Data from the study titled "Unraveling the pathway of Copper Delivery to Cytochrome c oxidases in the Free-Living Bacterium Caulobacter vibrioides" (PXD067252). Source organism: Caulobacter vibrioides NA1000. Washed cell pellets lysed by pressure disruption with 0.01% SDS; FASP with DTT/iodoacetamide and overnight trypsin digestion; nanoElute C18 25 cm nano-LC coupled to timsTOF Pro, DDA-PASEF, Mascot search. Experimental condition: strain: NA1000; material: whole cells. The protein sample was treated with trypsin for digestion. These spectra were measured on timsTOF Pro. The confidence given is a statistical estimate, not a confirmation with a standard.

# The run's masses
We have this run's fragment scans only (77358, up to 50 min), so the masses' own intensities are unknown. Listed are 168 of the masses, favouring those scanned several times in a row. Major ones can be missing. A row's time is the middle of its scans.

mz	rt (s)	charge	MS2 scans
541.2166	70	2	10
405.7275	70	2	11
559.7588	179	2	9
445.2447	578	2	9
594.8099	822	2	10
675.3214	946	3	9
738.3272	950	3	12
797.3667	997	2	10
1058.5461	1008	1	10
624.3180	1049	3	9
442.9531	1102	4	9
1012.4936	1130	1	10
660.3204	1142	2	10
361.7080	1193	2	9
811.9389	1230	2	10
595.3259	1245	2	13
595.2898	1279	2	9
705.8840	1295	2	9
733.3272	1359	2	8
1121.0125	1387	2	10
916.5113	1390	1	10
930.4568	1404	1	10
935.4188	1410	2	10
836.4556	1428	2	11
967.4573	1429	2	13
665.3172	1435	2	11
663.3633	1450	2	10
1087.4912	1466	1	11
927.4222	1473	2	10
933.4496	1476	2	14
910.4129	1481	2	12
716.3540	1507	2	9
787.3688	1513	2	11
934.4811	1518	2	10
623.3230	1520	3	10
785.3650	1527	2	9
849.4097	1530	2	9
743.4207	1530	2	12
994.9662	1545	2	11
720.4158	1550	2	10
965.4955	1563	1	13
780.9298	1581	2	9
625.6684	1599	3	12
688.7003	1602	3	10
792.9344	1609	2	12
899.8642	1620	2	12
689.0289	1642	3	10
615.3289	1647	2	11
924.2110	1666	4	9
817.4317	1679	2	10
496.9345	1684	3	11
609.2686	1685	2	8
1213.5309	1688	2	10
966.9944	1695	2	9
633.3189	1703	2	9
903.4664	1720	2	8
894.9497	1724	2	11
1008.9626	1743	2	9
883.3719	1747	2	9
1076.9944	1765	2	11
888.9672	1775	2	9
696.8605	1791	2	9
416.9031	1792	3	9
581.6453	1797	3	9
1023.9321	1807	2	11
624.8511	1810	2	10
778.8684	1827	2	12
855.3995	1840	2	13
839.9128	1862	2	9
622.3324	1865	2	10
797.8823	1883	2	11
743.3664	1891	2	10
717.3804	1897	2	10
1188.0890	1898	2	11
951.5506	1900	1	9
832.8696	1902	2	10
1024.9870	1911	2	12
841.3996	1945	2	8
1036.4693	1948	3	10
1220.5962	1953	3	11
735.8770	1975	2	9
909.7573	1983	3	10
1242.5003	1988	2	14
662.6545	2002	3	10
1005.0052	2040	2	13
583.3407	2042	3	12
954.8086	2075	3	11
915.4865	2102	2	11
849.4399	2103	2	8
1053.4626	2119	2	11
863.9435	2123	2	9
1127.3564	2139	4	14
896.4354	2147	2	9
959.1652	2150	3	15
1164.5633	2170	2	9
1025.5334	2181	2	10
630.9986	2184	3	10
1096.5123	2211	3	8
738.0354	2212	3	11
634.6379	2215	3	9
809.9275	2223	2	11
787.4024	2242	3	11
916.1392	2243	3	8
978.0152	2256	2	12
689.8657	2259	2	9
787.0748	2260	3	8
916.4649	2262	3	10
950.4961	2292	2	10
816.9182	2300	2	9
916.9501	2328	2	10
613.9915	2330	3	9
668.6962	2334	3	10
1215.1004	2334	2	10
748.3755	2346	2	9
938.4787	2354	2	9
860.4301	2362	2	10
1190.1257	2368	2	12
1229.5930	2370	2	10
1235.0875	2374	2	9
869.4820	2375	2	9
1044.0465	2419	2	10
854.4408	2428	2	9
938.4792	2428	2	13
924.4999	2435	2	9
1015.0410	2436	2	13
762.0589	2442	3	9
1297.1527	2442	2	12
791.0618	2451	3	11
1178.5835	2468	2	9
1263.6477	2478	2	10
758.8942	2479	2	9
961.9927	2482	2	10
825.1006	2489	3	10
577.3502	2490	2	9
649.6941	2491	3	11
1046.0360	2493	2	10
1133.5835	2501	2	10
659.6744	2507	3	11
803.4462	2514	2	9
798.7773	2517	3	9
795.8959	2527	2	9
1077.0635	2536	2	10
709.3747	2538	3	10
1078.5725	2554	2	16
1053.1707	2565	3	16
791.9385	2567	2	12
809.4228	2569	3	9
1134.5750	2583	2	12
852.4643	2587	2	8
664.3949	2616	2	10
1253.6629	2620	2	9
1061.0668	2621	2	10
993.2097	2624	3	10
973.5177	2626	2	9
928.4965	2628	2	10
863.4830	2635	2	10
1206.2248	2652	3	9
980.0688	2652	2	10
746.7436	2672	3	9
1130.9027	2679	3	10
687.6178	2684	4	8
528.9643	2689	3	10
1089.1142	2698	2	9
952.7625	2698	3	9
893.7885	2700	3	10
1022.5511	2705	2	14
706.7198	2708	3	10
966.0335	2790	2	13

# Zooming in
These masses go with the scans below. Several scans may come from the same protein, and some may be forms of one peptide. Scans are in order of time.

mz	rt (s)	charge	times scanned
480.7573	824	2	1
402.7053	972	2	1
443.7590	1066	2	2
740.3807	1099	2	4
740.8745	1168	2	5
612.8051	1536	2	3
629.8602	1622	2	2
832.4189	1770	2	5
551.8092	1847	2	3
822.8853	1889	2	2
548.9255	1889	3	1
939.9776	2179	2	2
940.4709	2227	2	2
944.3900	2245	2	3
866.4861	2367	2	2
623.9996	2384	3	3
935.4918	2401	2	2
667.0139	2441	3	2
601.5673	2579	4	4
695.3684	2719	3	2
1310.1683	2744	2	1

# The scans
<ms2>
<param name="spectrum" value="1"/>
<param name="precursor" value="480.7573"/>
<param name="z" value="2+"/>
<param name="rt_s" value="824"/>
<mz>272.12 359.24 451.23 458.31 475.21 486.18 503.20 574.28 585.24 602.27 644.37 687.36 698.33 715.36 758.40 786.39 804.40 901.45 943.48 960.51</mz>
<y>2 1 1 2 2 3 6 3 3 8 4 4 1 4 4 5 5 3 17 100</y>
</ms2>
Rank 1: RC(cam)GEVIAR - very strong
Source protein: Bifunctional protein PutA (putA, A0A0H3C5Q1)
Annotation: 359.24 -> y3 | 458.31 -> y4 | 475.21 -> a4 | 486.18 -> b4-NH3 | 503.20 -> b4 | 574.28 -> a5 | 585.24 -> b5-NH3 | 602.27 -> b5 | 644.37 -> y6 | 687.36 -> a6 | 698.33 -> b6-NH3 | 715.36 -> b6 | 758.40 -> a7 | 786.39 -> b7 | 804.40 -> y7 | 960.51 -> prec

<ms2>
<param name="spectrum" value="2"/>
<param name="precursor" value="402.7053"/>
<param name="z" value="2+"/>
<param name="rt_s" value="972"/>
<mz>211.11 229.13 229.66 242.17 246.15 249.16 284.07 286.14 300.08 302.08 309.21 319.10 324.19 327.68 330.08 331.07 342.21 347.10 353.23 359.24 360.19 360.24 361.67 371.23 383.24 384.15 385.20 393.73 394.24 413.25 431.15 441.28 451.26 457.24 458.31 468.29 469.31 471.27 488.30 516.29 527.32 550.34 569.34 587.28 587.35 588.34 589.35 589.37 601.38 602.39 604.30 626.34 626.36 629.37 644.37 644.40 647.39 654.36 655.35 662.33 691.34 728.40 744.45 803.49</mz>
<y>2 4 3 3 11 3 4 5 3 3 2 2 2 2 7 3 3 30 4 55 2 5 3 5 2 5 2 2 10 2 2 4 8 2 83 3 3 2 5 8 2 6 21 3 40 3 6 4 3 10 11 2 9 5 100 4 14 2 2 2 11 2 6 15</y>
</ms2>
Relative to scan 1, this peptide measures about 156.10 Da lighter. Recurring here: scan 1's y3, y4 and y6. Moved by the same mass: that scan's b4 to 347.10 (b3 here).
Rank 1: C(cam)GEVIAR - very strong
Source protein: Bifunctional protein PutA (putA, A0A0H3C5Q1)
Annotation: 229.13 -> y2-NH3 | 229.66 -> y4 2+ | 246.15 -> y2 | 286.14 -> internal GEV | 319.10 -> a3 | 342.21 -> y3-NH3 | 347.10 -> b3 | 359.24 -> y3 | 441.28 -> y4-NH3 | 458.31 -> y4 | 569.34 -> y5-H2O | 587.35 -> y5 | 626.36 -> y6-H2O | 644.37 -> y6

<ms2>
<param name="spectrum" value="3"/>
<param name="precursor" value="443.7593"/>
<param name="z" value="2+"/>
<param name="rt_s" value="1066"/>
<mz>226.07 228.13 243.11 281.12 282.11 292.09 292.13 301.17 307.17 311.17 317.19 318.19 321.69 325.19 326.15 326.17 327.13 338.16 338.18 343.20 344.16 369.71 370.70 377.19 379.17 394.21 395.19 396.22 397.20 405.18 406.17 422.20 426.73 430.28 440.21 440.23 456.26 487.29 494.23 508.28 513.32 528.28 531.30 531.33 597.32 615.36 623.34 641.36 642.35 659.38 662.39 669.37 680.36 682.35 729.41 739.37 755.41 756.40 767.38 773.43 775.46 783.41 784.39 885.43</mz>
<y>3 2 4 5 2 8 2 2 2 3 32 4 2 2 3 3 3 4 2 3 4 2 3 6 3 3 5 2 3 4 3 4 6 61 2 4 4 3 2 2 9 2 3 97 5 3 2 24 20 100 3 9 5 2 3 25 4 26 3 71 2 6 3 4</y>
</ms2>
Rank 1: INQTLAAR - very strong
Source protein: Bifunctional protein PutA (putA, A0A0H3C5Q1)
Annotation: 228.13 -> b2 | 243.11 -> internal NQ | 317.19 -> y3 | 325.19 -> internal QTL-H2O | 326.15 -> internal NQT-H2O | 338.18 -> b3-H2O | 343.20 -> internal QTL | 344.16 -> internal NQT | 430.28 -> y4 | 440.21 -> b4-NH3 | 513.32 -> y5-H2O | 531.33 -> y5 | 641.36 -> b6 | 642.35 -> y6-NH3 | 659.38 -> y6 | 755.41 -> y7-H2O | 756.40 -> y7-NH3 | 773.43 -> y7

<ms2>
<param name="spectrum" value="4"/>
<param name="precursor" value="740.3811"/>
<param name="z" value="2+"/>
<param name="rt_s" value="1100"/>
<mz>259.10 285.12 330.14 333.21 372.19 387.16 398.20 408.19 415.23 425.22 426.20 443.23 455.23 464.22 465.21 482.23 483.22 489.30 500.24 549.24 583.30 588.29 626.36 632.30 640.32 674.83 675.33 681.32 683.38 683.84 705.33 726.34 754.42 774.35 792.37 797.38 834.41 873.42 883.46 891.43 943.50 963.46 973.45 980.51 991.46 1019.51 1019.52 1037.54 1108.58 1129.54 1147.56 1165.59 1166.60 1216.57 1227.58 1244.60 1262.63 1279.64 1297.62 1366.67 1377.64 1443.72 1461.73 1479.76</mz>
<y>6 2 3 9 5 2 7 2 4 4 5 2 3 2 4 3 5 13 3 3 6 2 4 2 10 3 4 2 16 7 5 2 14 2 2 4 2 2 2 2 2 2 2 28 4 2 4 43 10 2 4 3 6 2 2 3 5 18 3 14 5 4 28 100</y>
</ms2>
Rank 1: LSNGAGPEAGHGVSVK - very strong
Source protein: Bifunctional protein PutA (putA, A0A0H3C5Q1)
Annotation: 259.10 -> internal SNG | 333.21 -> y3 | 372.19 -> b4 | 415.23 -> a5 | 425.22 -> b5-H2O | 426.20 -> b5-NH3 | 443.23 -> b5 | 482.23 -> b6-H2O | 483.22 -> b6-NH3 | 489.30 -> y5 | 500.24 -> b6 | 583.30 -> y13 2+ | 626.36 -> y6 | 640.32 -> y14 2+ | 674.83 -> y15-H2O 2+ | 675.33 -> y15-NH3 2+ | 683.38 -> y7 | 683.84 -> y15 2+ | 726.34 -> b8 | 754.42 -> y8 | 797.38 -> b9 | 883.46 -> y9 | 963.46 -> a11 | 973.45 -> b11-H2O | 980.51 -> y10 | 991.46 -> b11 | 1019.52 -> y11-H2O | 1037.54 -> y11 | 1108.58 -> y12 | 1129.54 -> b13-H2O | 1147.56 -> b13 | 1165.59 -> y13 | 1216.57 -> b14-H2O | 1262.63 -> y14-NH3 | 1279.64 -> y14 | 1366.67 -> y15 | 1479.76 -> prec

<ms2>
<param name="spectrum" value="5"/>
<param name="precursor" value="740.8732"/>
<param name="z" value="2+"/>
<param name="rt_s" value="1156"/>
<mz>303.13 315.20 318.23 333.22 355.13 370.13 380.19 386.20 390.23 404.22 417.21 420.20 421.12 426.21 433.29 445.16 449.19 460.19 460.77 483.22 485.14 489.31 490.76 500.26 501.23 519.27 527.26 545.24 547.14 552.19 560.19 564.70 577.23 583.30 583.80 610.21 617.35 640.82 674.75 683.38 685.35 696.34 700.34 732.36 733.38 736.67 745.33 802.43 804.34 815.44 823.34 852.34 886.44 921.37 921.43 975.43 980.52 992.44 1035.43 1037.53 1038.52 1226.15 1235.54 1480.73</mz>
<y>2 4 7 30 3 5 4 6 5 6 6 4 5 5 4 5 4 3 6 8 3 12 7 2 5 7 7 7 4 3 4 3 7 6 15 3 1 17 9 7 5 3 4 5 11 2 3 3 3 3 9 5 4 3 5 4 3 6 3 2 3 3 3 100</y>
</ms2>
Compared with scan 4, this peptide measures about 0.98 Da heavier. Recurring here: that scan's y3, y7, y10, y11 and y13 2+. Shifted by that mass, divided by the ion's charge: scan 4's b6 to 501.23, b11 to 992.44, y14 2+ to 640.82.
Rank 1: LSN(deam)GAGPEAGHGVSVK - strong
Source protein: Bifunctional protein PutA (putA, A0A0H3C5Q1)
Annotation: 315.20 -> y3-H2O | 333.22 -> y3 | 483.22 -> b6-H2O | 490.76 -> y10 2+ | 501.23 -> b6 | 519.27 -> y11 2+ | 583.30 -> y13 2+ | 640.82 -> y14 2+ | 683.38 -> y7 | 732.36 -> prec-NH3 2+ | 975.43 -> b11-NH3 | 980.52 -> y10 | 992.44 -> b11 | 1037.53 -> y11 | 1038.52 -> y11 isotope | 1235.54 -> b14 | 1480.73 -> prec

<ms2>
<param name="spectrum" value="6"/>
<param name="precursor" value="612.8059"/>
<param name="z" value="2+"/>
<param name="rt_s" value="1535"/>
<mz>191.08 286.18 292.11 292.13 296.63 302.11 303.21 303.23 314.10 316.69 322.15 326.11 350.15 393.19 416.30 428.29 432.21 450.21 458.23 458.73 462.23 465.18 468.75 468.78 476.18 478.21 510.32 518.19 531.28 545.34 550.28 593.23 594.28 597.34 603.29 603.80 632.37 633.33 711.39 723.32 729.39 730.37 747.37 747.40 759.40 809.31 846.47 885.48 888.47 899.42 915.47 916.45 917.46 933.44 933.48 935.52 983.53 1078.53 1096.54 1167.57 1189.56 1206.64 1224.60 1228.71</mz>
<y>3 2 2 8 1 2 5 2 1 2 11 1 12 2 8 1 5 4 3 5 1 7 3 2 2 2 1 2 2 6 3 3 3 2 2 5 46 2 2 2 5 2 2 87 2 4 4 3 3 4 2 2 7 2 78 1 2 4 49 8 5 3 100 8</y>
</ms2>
Rank 1: GAYWDSEIKR - very strong
Source protein: Bifunctional protein PutA (putA, A0A0H3C5Q1)
Annotation: 286.18 -> y2-NH3 | 292.13 -> b3 | 302.11 -> internal WD | 303.21 -> y2 | 316.69 -> y5 2+ | 322.15 -> internal YW-CO | 350.15 -> internal YW | 416.30 -> y3 | 450.21 -> a4 | 458.23 -> y7-H2O 2+ | 458.73 -> y7-NH3 2+ | 465.18 -> internal YWD | 478.21 -> b4 | 518.19 -> internal WDSE | 545.34 -> y4 | 593.23 -> b5 | 603.80 -> prec-H2O 2+ | 632.37 -> y5 | 729.39 -> y6-H2O | 730.37 -> y6-NH3 | 747.40 -> y6 | 809.31 -> b7 | 915.47 -> y7-H2O | 916.45 -> y7-NH3 | 933.48 -> y7 | 1078.53 -> y8-H2O | 1096.54 -> y8 | 1167.57 -> y9 | 1224.60 -> prec

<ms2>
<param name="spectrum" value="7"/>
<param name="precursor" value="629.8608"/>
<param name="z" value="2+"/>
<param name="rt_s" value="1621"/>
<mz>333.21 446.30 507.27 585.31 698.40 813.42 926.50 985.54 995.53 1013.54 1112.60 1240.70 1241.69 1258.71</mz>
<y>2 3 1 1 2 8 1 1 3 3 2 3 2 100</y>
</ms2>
Rank 1: RVNSAGLDLSVK - very strong
Source protein: Bifunctional protein PutA (putA, A0A0H3C5Q1)
Annotation: 333.21 -> y3 | 446.30 -> y4 | 507.27 -> b10 2+ | 585.31 -> b6 | 698.40 -> b7 | 813.42 -> b8 | 926.50 -> b9 | 985.54 -> y10-H2O | 995.53 -> b10-H2O | 1013.54 -> b10 | 1112.60 -> b11 | 1258.71 -> prec

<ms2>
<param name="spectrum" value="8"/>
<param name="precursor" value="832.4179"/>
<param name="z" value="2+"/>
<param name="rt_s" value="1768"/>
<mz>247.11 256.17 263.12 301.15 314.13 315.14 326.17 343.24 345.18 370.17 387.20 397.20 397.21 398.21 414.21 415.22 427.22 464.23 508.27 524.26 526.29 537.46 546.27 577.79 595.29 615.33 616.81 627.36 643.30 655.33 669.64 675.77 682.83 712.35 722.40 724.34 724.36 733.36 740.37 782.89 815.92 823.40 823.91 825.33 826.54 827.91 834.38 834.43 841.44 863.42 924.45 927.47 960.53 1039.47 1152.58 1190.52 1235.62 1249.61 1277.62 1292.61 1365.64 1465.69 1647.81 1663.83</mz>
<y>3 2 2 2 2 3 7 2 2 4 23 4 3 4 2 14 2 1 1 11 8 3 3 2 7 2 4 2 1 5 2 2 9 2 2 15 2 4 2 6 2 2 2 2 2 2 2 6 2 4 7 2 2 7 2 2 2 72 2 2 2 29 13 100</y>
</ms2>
Rank 1: VVTDPIDTVEAHPDR - very strong
Source protein: Bifunctional protein PutA (putA, A0A0H3C5Q1)
Annotation: 326.17 -> internal DPI | 370.17 -> y3-NH3 | 387.20 -> y3 | 397.21 -> b4-H2O | 415.22 -> b4 | 427.22 -> internal TDPI | 524.26 -> y4 | 526.29 -> internal PIDTV | 595.29 -> y5 | 616.81 -> y11-NH3 2+ | 655.33 -> internal PIDTVE | 682.83 -> y12 2+ | 724.34 -> y6 | 733.36 -> y13 2+ | 782.89 -> y14 2+ | 823.40 -> y7 | 823.91 -> prec-NH3 2+ | 841.44 -> b8 | 924.45 -> y8 | 1039.47 -> y9 | 1152.58 -> y10 | 1249.61 -> y11 | 1277.62 -> b12 | 1465.69 -> y13 | 1663.83 -> prec

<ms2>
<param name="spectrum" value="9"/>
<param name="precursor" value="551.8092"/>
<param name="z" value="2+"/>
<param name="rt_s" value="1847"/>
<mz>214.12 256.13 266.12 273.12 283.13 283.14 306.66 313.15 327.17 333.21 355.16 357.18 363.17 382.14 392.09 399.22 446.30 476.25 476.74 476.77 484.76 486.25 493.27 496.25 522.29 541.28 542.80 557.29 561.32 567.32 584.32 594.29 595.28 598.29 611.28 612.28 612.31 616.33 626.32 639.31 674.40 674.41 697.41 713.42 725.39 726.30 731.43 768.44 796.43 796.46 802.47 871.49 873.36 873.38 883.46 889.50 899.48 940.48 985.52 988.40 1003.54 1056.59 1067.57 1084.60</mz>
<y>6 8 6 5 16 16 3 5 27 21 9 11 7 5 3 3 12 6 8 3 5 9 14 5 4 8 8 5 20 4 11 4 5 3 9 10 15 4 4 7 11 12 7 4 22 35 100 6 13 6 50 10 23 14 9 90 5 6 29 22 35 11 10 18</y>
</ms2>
Rank 1: VNSAGLDLSVK - very strong
Source protein: Bifunctional protein PutA (putA, A0A0H3C5Q1)
Annotation: 214.12 -> b2 | 273.12 -> internal NSA | 283.14 -> b3-H2O | 333.21 -> y3 | 355.16 -> b4-NH3 | 357.18 -> internal AGLD | 399.22 -> internal GLDL | 446.30 -> y4 | 493.27 -> y10-H2O 2+ | 542.80 -> prec-H2O 2+ | 561.32 -> y5 | 639.31 -> b7-H2O | 674.41 -> y6 | 713.42 -> y7-H2O | 731.43 -> y7 | 802.47 -> y8 | 871.49 -> y9-H2O | 889.50 -> y9 | 985.52 -> y10-H2O | 1003.54 -> y10

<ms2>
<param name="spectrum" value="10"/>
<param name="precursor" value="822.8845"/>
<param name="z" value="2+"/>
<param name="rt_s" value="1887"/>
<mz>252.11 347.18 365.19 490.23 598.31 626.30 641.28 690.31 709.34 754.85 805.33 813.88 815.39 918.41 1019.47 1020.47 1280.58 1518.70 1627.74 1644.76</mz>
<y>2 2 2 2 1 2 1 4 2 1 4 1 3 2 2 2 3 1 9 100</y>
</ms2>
Rank 1: HNLNFTIDAEEADR - very strong
Source protein: Bifunctional protein PutA (putA, A0A0H3C5Q1)
Annotation: 252.11 -> b2 | 347.18 -> b3-H2O | 365.19 -> b3 | 490.23 -> y4 | 598.31 -> a5 | 626.30 -> b5 | 690.31 -> y6 | 709.34 -> b6-H2O | 805.33 -> y7 | 813.88 -> prec-H2O 2+ | 918.41 -> y8 | 1019.47 -> y9 | 1020.47 -> y9 isotope | 1280.58 -> y11 | 1644.76 -> prec

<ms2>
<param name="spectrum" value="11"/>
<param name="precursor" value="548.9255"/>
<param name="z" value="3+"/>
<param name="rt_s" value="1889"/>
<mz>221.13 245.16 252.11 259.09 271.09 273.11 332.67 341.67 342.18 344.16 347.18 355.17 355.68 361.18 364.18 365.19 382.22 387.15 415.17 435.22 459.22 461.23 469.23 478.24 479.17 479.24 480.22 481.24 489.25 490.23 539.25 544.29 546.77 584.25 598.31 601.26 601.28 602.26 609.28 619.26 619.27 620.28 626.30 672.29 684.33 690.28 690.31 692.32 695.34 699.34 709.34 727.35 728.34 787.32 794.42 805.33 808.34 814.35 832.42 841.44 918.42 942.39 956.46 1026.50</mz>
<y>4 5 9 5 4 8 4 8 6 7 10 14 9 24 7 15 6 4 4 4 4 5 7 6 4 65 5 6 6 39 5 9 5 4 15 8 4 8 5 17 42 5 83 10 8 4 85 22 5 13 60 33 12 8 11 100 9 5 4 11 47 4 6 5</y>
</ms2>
Same neutral mass as scan 10, in a different charge state and at about the same time. The peaks in common include scan 10's b2, b3, b5, y4, y6, y7 and y8.
Rank 1: HNLNFTIDAEEADR - very strong
Source protein: Bifunctional protein PutA (putA, A0A0H3C5Q1)
Annotation: 252.11 -> b2 | 259.09 -> internal EE | 342.18 -> internal NLN | 344.16 -> y3-NH3 | 347.18 -> b3-H2O | 355.17 -> b6-H2O 2+ | 361.18 -> y3 | 364.18 -> b6 2+ | 365.19 -> b3 | 461.23 -> b4-H2O | 469.23 -> b8-H2O 2+ | 478.24 -> b8 2+ | 479.24 -> b4 | 489.25 -> internal NLNF | 490.23 -> y4 | 598.31 -> a5 | 601.26 -> y5-H2O | 609.28 -> b5-NH3 | 619.27 -> y5 | 626.30 -> b5 | 672.29 -> y6-H2O | 690.31 -> y6 | 709.34 -> b6-H2O | 727.35 -> b6 | 787.32 -> y7-H2O | 805.33 -> y7 | 918.42 -> y8 | 1026.50 -> b9

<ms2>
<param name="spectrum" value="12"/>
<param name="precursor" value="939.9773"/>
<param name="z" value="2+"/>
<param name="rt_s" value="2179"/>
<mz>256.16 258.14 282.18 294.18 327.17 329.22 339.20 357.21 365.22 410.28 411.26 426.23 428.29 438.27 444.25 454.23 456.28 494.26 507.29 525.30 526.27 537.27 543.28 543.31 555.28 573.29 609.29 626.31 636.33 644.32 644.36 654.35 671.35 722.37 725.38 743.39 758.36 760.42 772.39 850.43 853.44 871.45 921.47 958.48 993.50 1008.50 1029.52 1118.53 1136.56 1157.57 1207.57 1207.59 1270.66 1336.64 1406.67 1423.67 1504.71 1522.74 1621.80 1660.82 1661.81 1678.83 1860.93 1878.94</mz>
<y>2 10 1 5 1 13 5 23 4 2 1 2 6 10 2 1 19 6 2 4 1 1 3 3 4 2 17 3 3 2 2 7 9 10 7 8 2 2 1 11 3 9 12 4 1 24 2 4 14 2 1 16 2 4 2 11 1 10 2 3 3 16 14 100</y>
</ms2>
Rank 1: TVGVVSEAQSAQIDEAFK - very strong
Source protein: Bifunctional protein PutA (putA, A0A0H3C5Q1)
Annotation: 256.16 -> internal VGV | 258.14 -> b3 | 294.18 -> y2 | 329.22 -> a4 | 339.20 -> b4-H2O | 357.21 -> b4 | 365.22 -> y3 | 428.29 -> a5 | 438.27 -> b5-H2O | 456.28 -> b5 | 494.26 -> y4 | 525.30 -> b6-H2O | 543.31 -> b6 | 609.29 -> y5 | 654.35 -> b7-H2O | 722.37 -> y6 | 725.38 -> b8-H2O | 743.39 -> b8 | 850.43 -> y7 | 853.44 -> b9-H2O | 871.45 -> b9 | 921.47 -> y8 | 958.48 -> b10 | 1008.50 -> y9 | 1029.52 -> b11 | 1136.56 -> y10 | 1157.57 -> b12 | 1207.59 -> y11 | 1270.66 -> b13 | 1336.64 -> y12 | 1423.67 -> y13 | 1522.74 -> y14 | 1621.80 -> y15 | 1660.82 -> y16-H2O | 1661.81 -> y16-NH3 | 1678.83 -> y16 | 1878.94 -> prec

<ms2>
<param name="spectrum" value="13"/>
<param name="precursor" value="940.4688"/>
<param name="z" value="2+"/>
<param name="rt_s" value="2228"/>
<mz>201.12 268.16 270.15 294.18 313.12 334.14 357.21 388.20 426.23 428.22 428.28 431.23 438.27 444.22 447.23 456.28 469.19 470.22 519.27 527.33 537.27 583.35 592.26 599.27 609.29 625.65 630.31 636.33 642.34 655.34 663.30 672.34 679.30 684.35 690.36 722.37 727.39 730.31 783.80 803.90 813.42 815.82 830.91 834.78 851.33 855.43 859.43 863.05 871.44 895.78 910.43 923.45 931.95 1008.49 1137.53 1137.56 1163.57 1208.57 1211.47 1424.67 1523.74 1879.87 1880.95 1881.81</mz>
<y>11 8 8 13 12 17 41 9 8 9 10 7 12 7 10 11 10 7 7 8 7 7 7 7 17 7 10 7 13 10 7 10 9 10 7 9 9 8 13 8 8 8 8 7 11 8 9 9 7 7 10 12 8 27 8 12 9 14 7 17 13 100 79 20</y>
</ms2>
Relative to scan 12, the neutral mass is about 0.98 Da heavier. The peaks in common include that scan's b4, b5, y2, y5, y6 and y9. Shifted by that mass: scan 12's y10 to 1137.56, y11 to 1208.57, y13 to 1424.67, y14 to 1523.74.
Rank 1: TVGVVSEAQ(deam)SAQIDEAFK - strong
Source protein: Bifunctional protein PutA (putA, A0A0H3C5Q1)
Annotation: 201.12 -> b2 | 294.18 -> y2 | 357.21 -> b4 | 428.22 -> internal AQID | 428.28 -> a5 | 438.27 -> b5-H2O | 456.28 -> b5 | 592.26 -> y5-NH3 | 609.29 -> y5 | 722.37 -> y6 | 931.95 -> prec-NH3 2+ | 1008.49 -> y9 | 1137.56 -> y10 | 1208.57 -> y11 | 1424.67 -> y13 | 1523.74 -> y14

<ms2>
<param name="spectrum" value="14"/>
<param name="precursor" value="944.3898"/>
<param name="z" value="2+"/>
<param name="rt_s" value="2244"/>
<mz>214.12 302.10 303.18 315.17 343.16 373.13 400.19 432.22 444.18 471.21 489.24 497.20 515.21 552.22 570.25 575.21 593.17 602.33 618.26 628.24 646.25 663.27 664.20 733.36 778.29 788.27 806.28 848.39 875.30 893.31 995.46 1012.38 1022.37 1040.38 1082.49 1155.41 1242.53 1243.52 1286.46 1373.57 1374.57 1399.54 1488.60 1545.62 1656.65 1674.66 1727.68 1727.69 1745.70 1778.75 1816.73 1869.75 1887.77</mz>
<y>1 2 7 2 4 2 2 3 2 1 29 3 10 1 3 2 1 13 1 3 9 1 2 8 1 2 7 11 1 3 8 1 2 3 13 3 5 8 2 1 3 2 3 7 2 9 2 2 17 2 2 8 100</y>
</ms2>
Rank 1: AAAEGDMC(cam)SFDMLGEGAR - very strong
Source protein: Bifunctional protein PutA (putA, A0A0H3C5Q1)
Annotation: 214.12 -> b3 | 302.10 -> internal EGD | 303.18 -> y3 | 315.17 -> a4 | 343.16 -> b4 | 373.13 -> internal AEGD | 400.19 -> b5 | 432.22 -> y4 | 489.24 -> y5 | 497.20 -> b6-H2O | 515.21 -> b6 | 602.33 -> y6 | 618.26 -> a7 | 628.24 -> b7-H2O | 646.25 -> b7 | 733.36 -> y7 | 778.29 -> a8 | 788.27 -> b8-H2O | 806.28 -> b8 | 848.39 -> y8 | 875.30 -> b9-H2O | 893.31 -> b9 | 995.46 -> y9 | 1012.38 -> a10 | 1022.37 -> b10-H2O | 1040.38 -> b10 | 1082.49 -> y10 | 1155.41 -> b11 | 1242.53 -> y11 | 1286.46 -> b12 | 1373.57 -> y12 | 1399.54 -> b13 | 1488.60 -> y13 | 1545.62 -> y14 | 1656.65 -> y15-H2O | 1674.66 -> y15 | 1727.68 -> y16-H2O | 1745.70 -> y16 | 1816.73 -> y17 | 1887.77 -> prec

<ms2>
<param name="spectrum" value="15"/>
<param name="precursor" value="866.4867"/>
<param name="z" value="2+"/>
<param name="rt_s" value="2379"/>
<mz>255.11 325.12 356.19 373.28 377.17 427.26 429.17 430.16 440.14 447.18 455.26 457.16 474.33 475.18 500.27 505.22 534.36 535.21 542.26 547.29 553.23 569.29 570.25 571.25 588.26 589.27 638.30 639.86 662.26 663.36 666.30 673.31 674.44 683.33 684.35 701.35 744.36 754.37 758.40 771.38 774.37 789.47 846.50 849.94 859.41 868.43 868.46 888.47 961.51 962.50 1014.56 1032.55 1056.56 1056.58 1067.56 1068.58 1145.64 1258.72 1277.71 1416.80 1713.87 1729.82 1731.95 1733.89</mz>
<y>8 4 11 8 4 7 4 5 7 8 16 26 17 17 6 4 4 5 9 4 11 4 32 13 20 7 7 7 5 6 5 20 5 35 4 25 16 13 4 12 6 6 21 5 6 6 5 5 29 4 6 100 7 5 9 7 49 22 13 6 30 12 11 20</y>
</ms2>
Rank 1: VVAGGAPLPLIAPANDQ(deam)K - very weak; or VVAGGAPLPLIAPAN(deam)DQK - very weak
Source protein: Bifunctional protein PutA (putA, A0A0H3C5Q1), if the peptide is right
Annotation (first sequence): 427.26 -> a6 | 455.26 -> b6 | 505.22 -> y4 | 673.31 -> y6 | 744.36 -> y7 | 758.40 -> y16-H2O 2+ | 1067.56 -> y10 | 1277.71 -> y12 | 1731.95 -> prec

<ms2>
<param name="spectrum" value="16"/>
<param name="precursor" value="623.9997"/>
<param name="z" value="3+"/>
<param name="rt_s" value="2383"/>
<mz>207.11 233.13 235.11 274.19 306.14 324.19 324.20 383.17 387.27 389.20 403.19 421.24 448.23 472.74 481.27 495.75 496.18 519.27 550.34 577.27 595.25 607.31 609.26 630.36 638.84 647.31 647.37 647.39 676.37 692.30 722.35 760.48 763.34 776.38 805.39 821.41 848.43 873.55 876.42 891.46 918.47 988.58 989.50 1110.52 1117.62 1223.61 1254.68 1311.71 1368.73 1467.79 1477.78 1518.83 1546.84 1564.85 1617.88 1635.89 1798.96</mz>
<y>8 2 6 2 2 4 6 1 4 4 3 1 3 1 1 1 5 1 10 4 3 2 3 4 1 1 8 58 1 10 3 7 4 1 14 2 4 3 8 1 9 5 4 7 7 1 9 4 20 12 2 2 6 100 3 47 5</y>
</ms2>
Rank 1: AYAPVGGHEDLLPYLVR - very strong
Source protein: Bifunctional protein PutA (putA, A0A0H3C5Q1)
Annotation: 207.11 -> a2 | 235.11 -> b2 | 274.19 -> y2 | 306.14 -> b3 | 324.20 -> y5 2+ | 387.27 -> y3 | 403.19 -> b4 | 448.23 -> internal PVGGH | 550.34 -> y4 | 577.27 -> internal PVGGHE | 630.36 -> y5-NH3 | 647.39 -> y5 | 760.48 -> y6 | 873.55 -> y7 | 891.46 -> y16-NH3 2+ | 988.58 -> y8 | 1110.52 -> b11 | 1117.62 -> y9 | 1223.61 -> b12 | 1254.68 -> y10 | 1311.71 -> y11 | 1368.73 -> y12 | 1467.79 -> y13 | 1546.84 -> y14-H2O | 1564.85 -> y14 | 1617.88 -> y15-H2O | 1635.89 -> y15 | 1798.96 -> y16

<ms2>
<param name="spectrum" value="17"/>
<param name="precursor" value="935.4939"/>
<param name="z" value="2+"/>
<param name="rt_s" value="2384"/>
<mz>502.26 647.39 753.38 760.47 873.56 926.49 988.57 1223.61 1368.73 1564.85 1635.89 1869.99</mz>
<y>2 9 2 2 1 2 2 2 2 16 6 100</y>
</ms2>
Same neutral mass as scan 16, in a different charge state and at about the same time. The peaks in common include scan 16's b12, y5, y6, y7, y8, y12, y14 and y15.
Rank 1: AYAPVGGHEDLLPYLVR - very strong
Source protein: Bifunctional protein PutA (putA, A0A0H3C5Q1)
Annotation: 502.26 -> b5 | 647.39 -> y5 | 753.38 -> b8 | 760.47 -> y6 | 873.56 -> y7 | 926.49 -> prec-H2O 2+ | 988.57 -> y8 | 1223.61 -> b12 | 1368.73 -> y12 | 1564.85 -> y14 | 1635.89 -> y15 | 1869.99 -> prec

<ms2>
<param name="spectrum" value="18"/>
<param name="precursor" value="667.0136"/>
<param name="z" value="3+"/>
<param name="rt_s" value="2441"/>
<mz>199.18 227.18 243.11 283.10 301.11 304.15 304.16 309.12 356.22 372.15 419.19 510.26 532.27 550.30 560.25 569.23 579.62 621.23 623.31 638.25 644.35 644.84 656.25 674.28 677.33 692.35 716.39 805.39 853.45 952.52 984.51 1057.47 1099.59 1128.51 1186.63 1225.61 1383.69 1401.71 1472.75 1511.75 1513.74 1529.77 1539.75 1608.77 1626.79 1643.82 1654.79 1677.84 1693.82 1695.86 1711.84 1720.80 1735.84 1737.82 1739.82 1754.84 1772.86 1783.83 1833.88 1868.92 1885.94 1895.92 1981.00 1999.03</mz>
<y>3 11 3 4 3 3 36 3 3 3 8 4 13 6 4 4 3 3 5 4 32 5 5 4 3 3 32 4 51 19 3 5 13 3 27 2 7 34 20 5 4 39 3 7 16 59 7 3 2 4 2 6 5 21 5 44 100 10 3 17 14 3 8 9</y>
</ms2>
Rank 1: LLENGANTSFVHALLDER - very strong
Source protein: Bifunctional protein PutA (putA, A0A0H3C5Q1)
Annotation: 199.18 -> a2 | 227.18 -> b2 | 243.11 -> internal NGA | 283.10 -> internal ENG-H2O | 301.11 -> internal ENG | 304.16 -> y2 | 356.22 -> b3 | 372.15 -> internal ENGA | 419.19 -> y3 | 510.26 -> b5-NH3 | 532.27 -> y4 | 550.30 -> y9 2+ | 692.35 -> y12-H2O 2+ | 716.39 -> y6 | 853.45 -> y7 | 952.52 -> y8 | 1099.59 -> y9 | 1186.63 -> y10 | 1383.69 -> y12-H2O | 1401.71 -> y12 | 1472.75 -> y13 | 1511.75 -> y14-H2O | 1529.77 -> y14 | 1626.79 -> y15-NH3 | 1643.82 -> y15 | 1677.84 -> b16-H2O | 1695.86 -> b16 | 1754.84 -> y16-H2O | 1772.86 -> y16 | 1868.92 -> y17-NH3 | 1885.94 -> y17 | 1999.03 -> prec

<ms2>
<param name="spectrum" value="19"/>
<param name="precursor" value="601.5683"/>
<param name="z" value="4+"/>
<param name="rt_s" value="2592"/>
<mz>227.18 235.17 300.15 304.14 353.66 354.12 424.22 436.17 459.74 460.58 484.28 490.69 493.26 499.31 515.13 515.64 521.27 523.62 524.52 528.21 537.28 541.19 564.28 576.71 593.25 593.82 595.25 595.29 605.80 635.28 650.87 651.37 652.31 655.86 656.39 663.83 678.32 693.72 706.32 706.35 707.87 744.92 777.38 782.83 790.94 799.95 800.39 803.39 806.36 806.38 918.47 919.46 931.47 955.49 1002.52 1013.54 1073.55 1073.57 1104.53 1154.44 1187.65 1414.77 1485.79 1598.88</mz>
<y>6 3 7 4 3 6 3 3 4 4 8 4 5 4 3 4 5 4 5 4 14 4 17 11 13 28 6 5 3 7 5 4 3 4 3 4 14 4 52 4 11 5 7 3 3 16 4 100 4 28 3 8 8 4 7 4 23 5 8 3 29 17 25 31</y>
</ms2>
Rank 1: YRDEAAVIADLLAAKPLSSEDR - very strong
Source protein: Bifunctional protein PutA (putA, A0A0H3C5Q1)
Annotation: 227.18 -> internal LL | 353.66 -> b6 2+ | 459.74 -> b8 2+ | 537.28 -> y10 2+ | 593.25 -> y5 | 593.82 -> y11 2+ | 635.28 -> b5 | 678.32 -> a6 | 706.32 -> b6 | 707.87 -> y13 2+ | 790.94 -> y15-H2O 2+ | 799.95 -> y15 2+ | 803.39 -> y7 | 918.47 -> b8 | 931.47 -> y8 | 1002.52 -> y9 | 1073.55 -> y10 | 1104.53 -> b10 | 1414.77 -> y13 | 1485.79 -> y14 | 1598.88 -> y15

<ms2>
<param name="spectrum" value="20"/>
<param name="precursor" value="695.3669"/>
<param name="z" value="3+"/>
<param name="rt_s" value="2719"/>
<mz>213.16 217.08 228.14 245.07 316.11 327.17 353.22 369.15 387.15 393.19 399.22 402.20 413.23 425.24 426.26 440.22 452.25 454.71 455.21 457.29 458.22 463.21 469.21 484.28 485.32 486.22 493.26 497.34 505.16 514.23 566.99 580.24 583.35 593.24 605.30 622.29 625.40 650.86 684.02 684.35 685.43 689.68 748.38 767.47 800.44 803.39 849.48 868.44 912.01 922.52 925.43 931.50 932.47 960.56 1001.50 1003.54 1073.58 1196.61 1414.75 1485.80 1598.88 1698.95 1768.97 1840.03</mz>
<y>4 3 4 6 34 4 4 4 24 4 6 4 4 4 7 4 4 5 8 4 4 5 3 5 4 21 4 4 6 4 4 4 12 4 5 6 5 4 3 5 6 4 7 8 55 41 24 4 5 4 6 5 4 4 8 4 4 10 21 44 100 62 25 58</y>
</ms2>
Compared with scan 19, the neutral mass is about 319.17 Da lighter. Recurring here: that scan's y5, y7, y8, y13, y14 and y15. Shifted by that mass: that scan's b5 to 316.11 (b3 here), b6 to 387.15 (b4 here).
Rank 1: DEAAVIADLLAAKPLSSEDR - strong
Source protein: Bifunctional protein PutA (putA, A0A0H3C5Q1)
Annotation: 213.16 -> internal VI | 217.08 -> a2 | 245.07 -> b2 | 316.11 -> b3 | 387.15 -> b4 | 393.19 -> y7-H2O 2+ | 399.22 -> internal VIAD | 402.20 -> y7 2+ | 458.22 -> a5 | 486.22 -> b5 | 593.24 -> y5 | 689.68 -> prec-NH3 3+ | 803.39 -> y7 | 849.48 -> y16 2+ | 912.01 -> y18-NH3 2+ | 931.50 -> y8 | 1414.75 -> y13 | 1485.80 -> y14 | 1598.88 -> y15 | 1768.97 -> y17 | 1840.03 -> y18

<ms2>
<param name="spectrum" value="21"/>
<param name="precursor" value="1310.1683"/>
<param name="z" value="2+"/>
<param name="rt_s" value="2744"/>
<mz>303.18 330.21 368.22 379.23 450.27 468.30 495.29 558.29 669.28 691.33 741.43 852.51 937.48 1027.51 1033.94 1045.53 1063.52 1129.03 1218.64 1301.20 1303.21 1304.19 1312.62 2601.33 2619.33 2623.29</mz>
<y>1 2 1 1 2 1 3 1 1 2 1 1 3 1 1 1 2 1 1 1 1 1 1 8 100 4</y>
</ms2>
Rank 1: QGPIVPFIAETGGLNGMFVDTTAQR - weak
Source protein: Bifunctional protein PutA (putA, A0A0H3C5Q1), if the peptide is right
Annotation: 303.18 -> y2 | 495.29 -> b5 | 558.29 -> y5-H2O | 691.33 -> y6 | 852.51 -> b8 | 937.48 -> y8 | 2619.33 -> prec

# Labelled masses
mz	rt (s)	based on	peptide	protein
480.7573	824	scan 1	RC(cam)GEVIAR	putA
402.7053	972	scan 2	C(cam)GEVIAR	putA
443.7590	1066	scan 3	INQTLAAR	putA
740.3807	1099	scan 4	LSNGAGPEAGHGVSVK	putA
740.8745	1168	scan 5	LSN(deam)GAGPEAGHGVSVK	putA
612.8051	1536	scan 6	GAYWDSEIKR	putA
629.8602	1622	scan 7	RVNSAGLDLSVK	putA
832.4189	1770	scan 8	VVTDPIDTVEAHPDR	putA
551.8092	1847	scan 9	VNSAGLDLSVK	putA
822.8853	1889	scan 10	HNLNFTIDAEEADR	putA
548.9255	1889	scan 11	HNLNFTIDAEEADR	putA
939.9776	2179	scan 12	TVGVVSEAQSAQIDEAFK	putA
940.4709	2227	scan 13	TVGVVSEAQ(deam)SAQIDEAFK	putA
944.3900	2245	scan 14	AAAEGDMC(cam)SFDMLGEGAR	putA
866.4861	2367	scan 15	VVAGGAPLPLIAPANDQ(deam)K (only a guess)	putA, if the peptide is right
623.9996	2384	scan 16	AYAPVGGHEDLLPYLVR	putA
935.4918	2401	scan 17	AYAPVGGHEDLLPYLVR	putA
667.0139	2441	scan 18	LLENGANTSFVHALLDER	putA
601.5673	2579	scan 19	YRDEAAVIADLLAAKPLSSEDR	putA
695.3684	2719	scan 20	DEAAVIADLLAAKPLSSEDR	putA
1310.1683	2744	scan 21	QGPIVPFIAETGGLNGMFVDTTAQR (uncertain)	putA, if the peptide is right

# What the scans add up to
- Scans 1, 2, 3, 4, 5, 6, 7, 8, 9, 10, 11, 12, 13, 14, 16, 17, 18, 19 and 20: 15 peptides of Bifunctional protein PutA (putA, A0A0H3C5Q1). These scans cover residues 12-33, 183-200, 222-237, 271-284, 317-324, 343-352, 441-457, 459-476, 482-496, 511-522, 568-585 and 772-779 of its 1029 residues. Scans 15 and 21 may belong here too.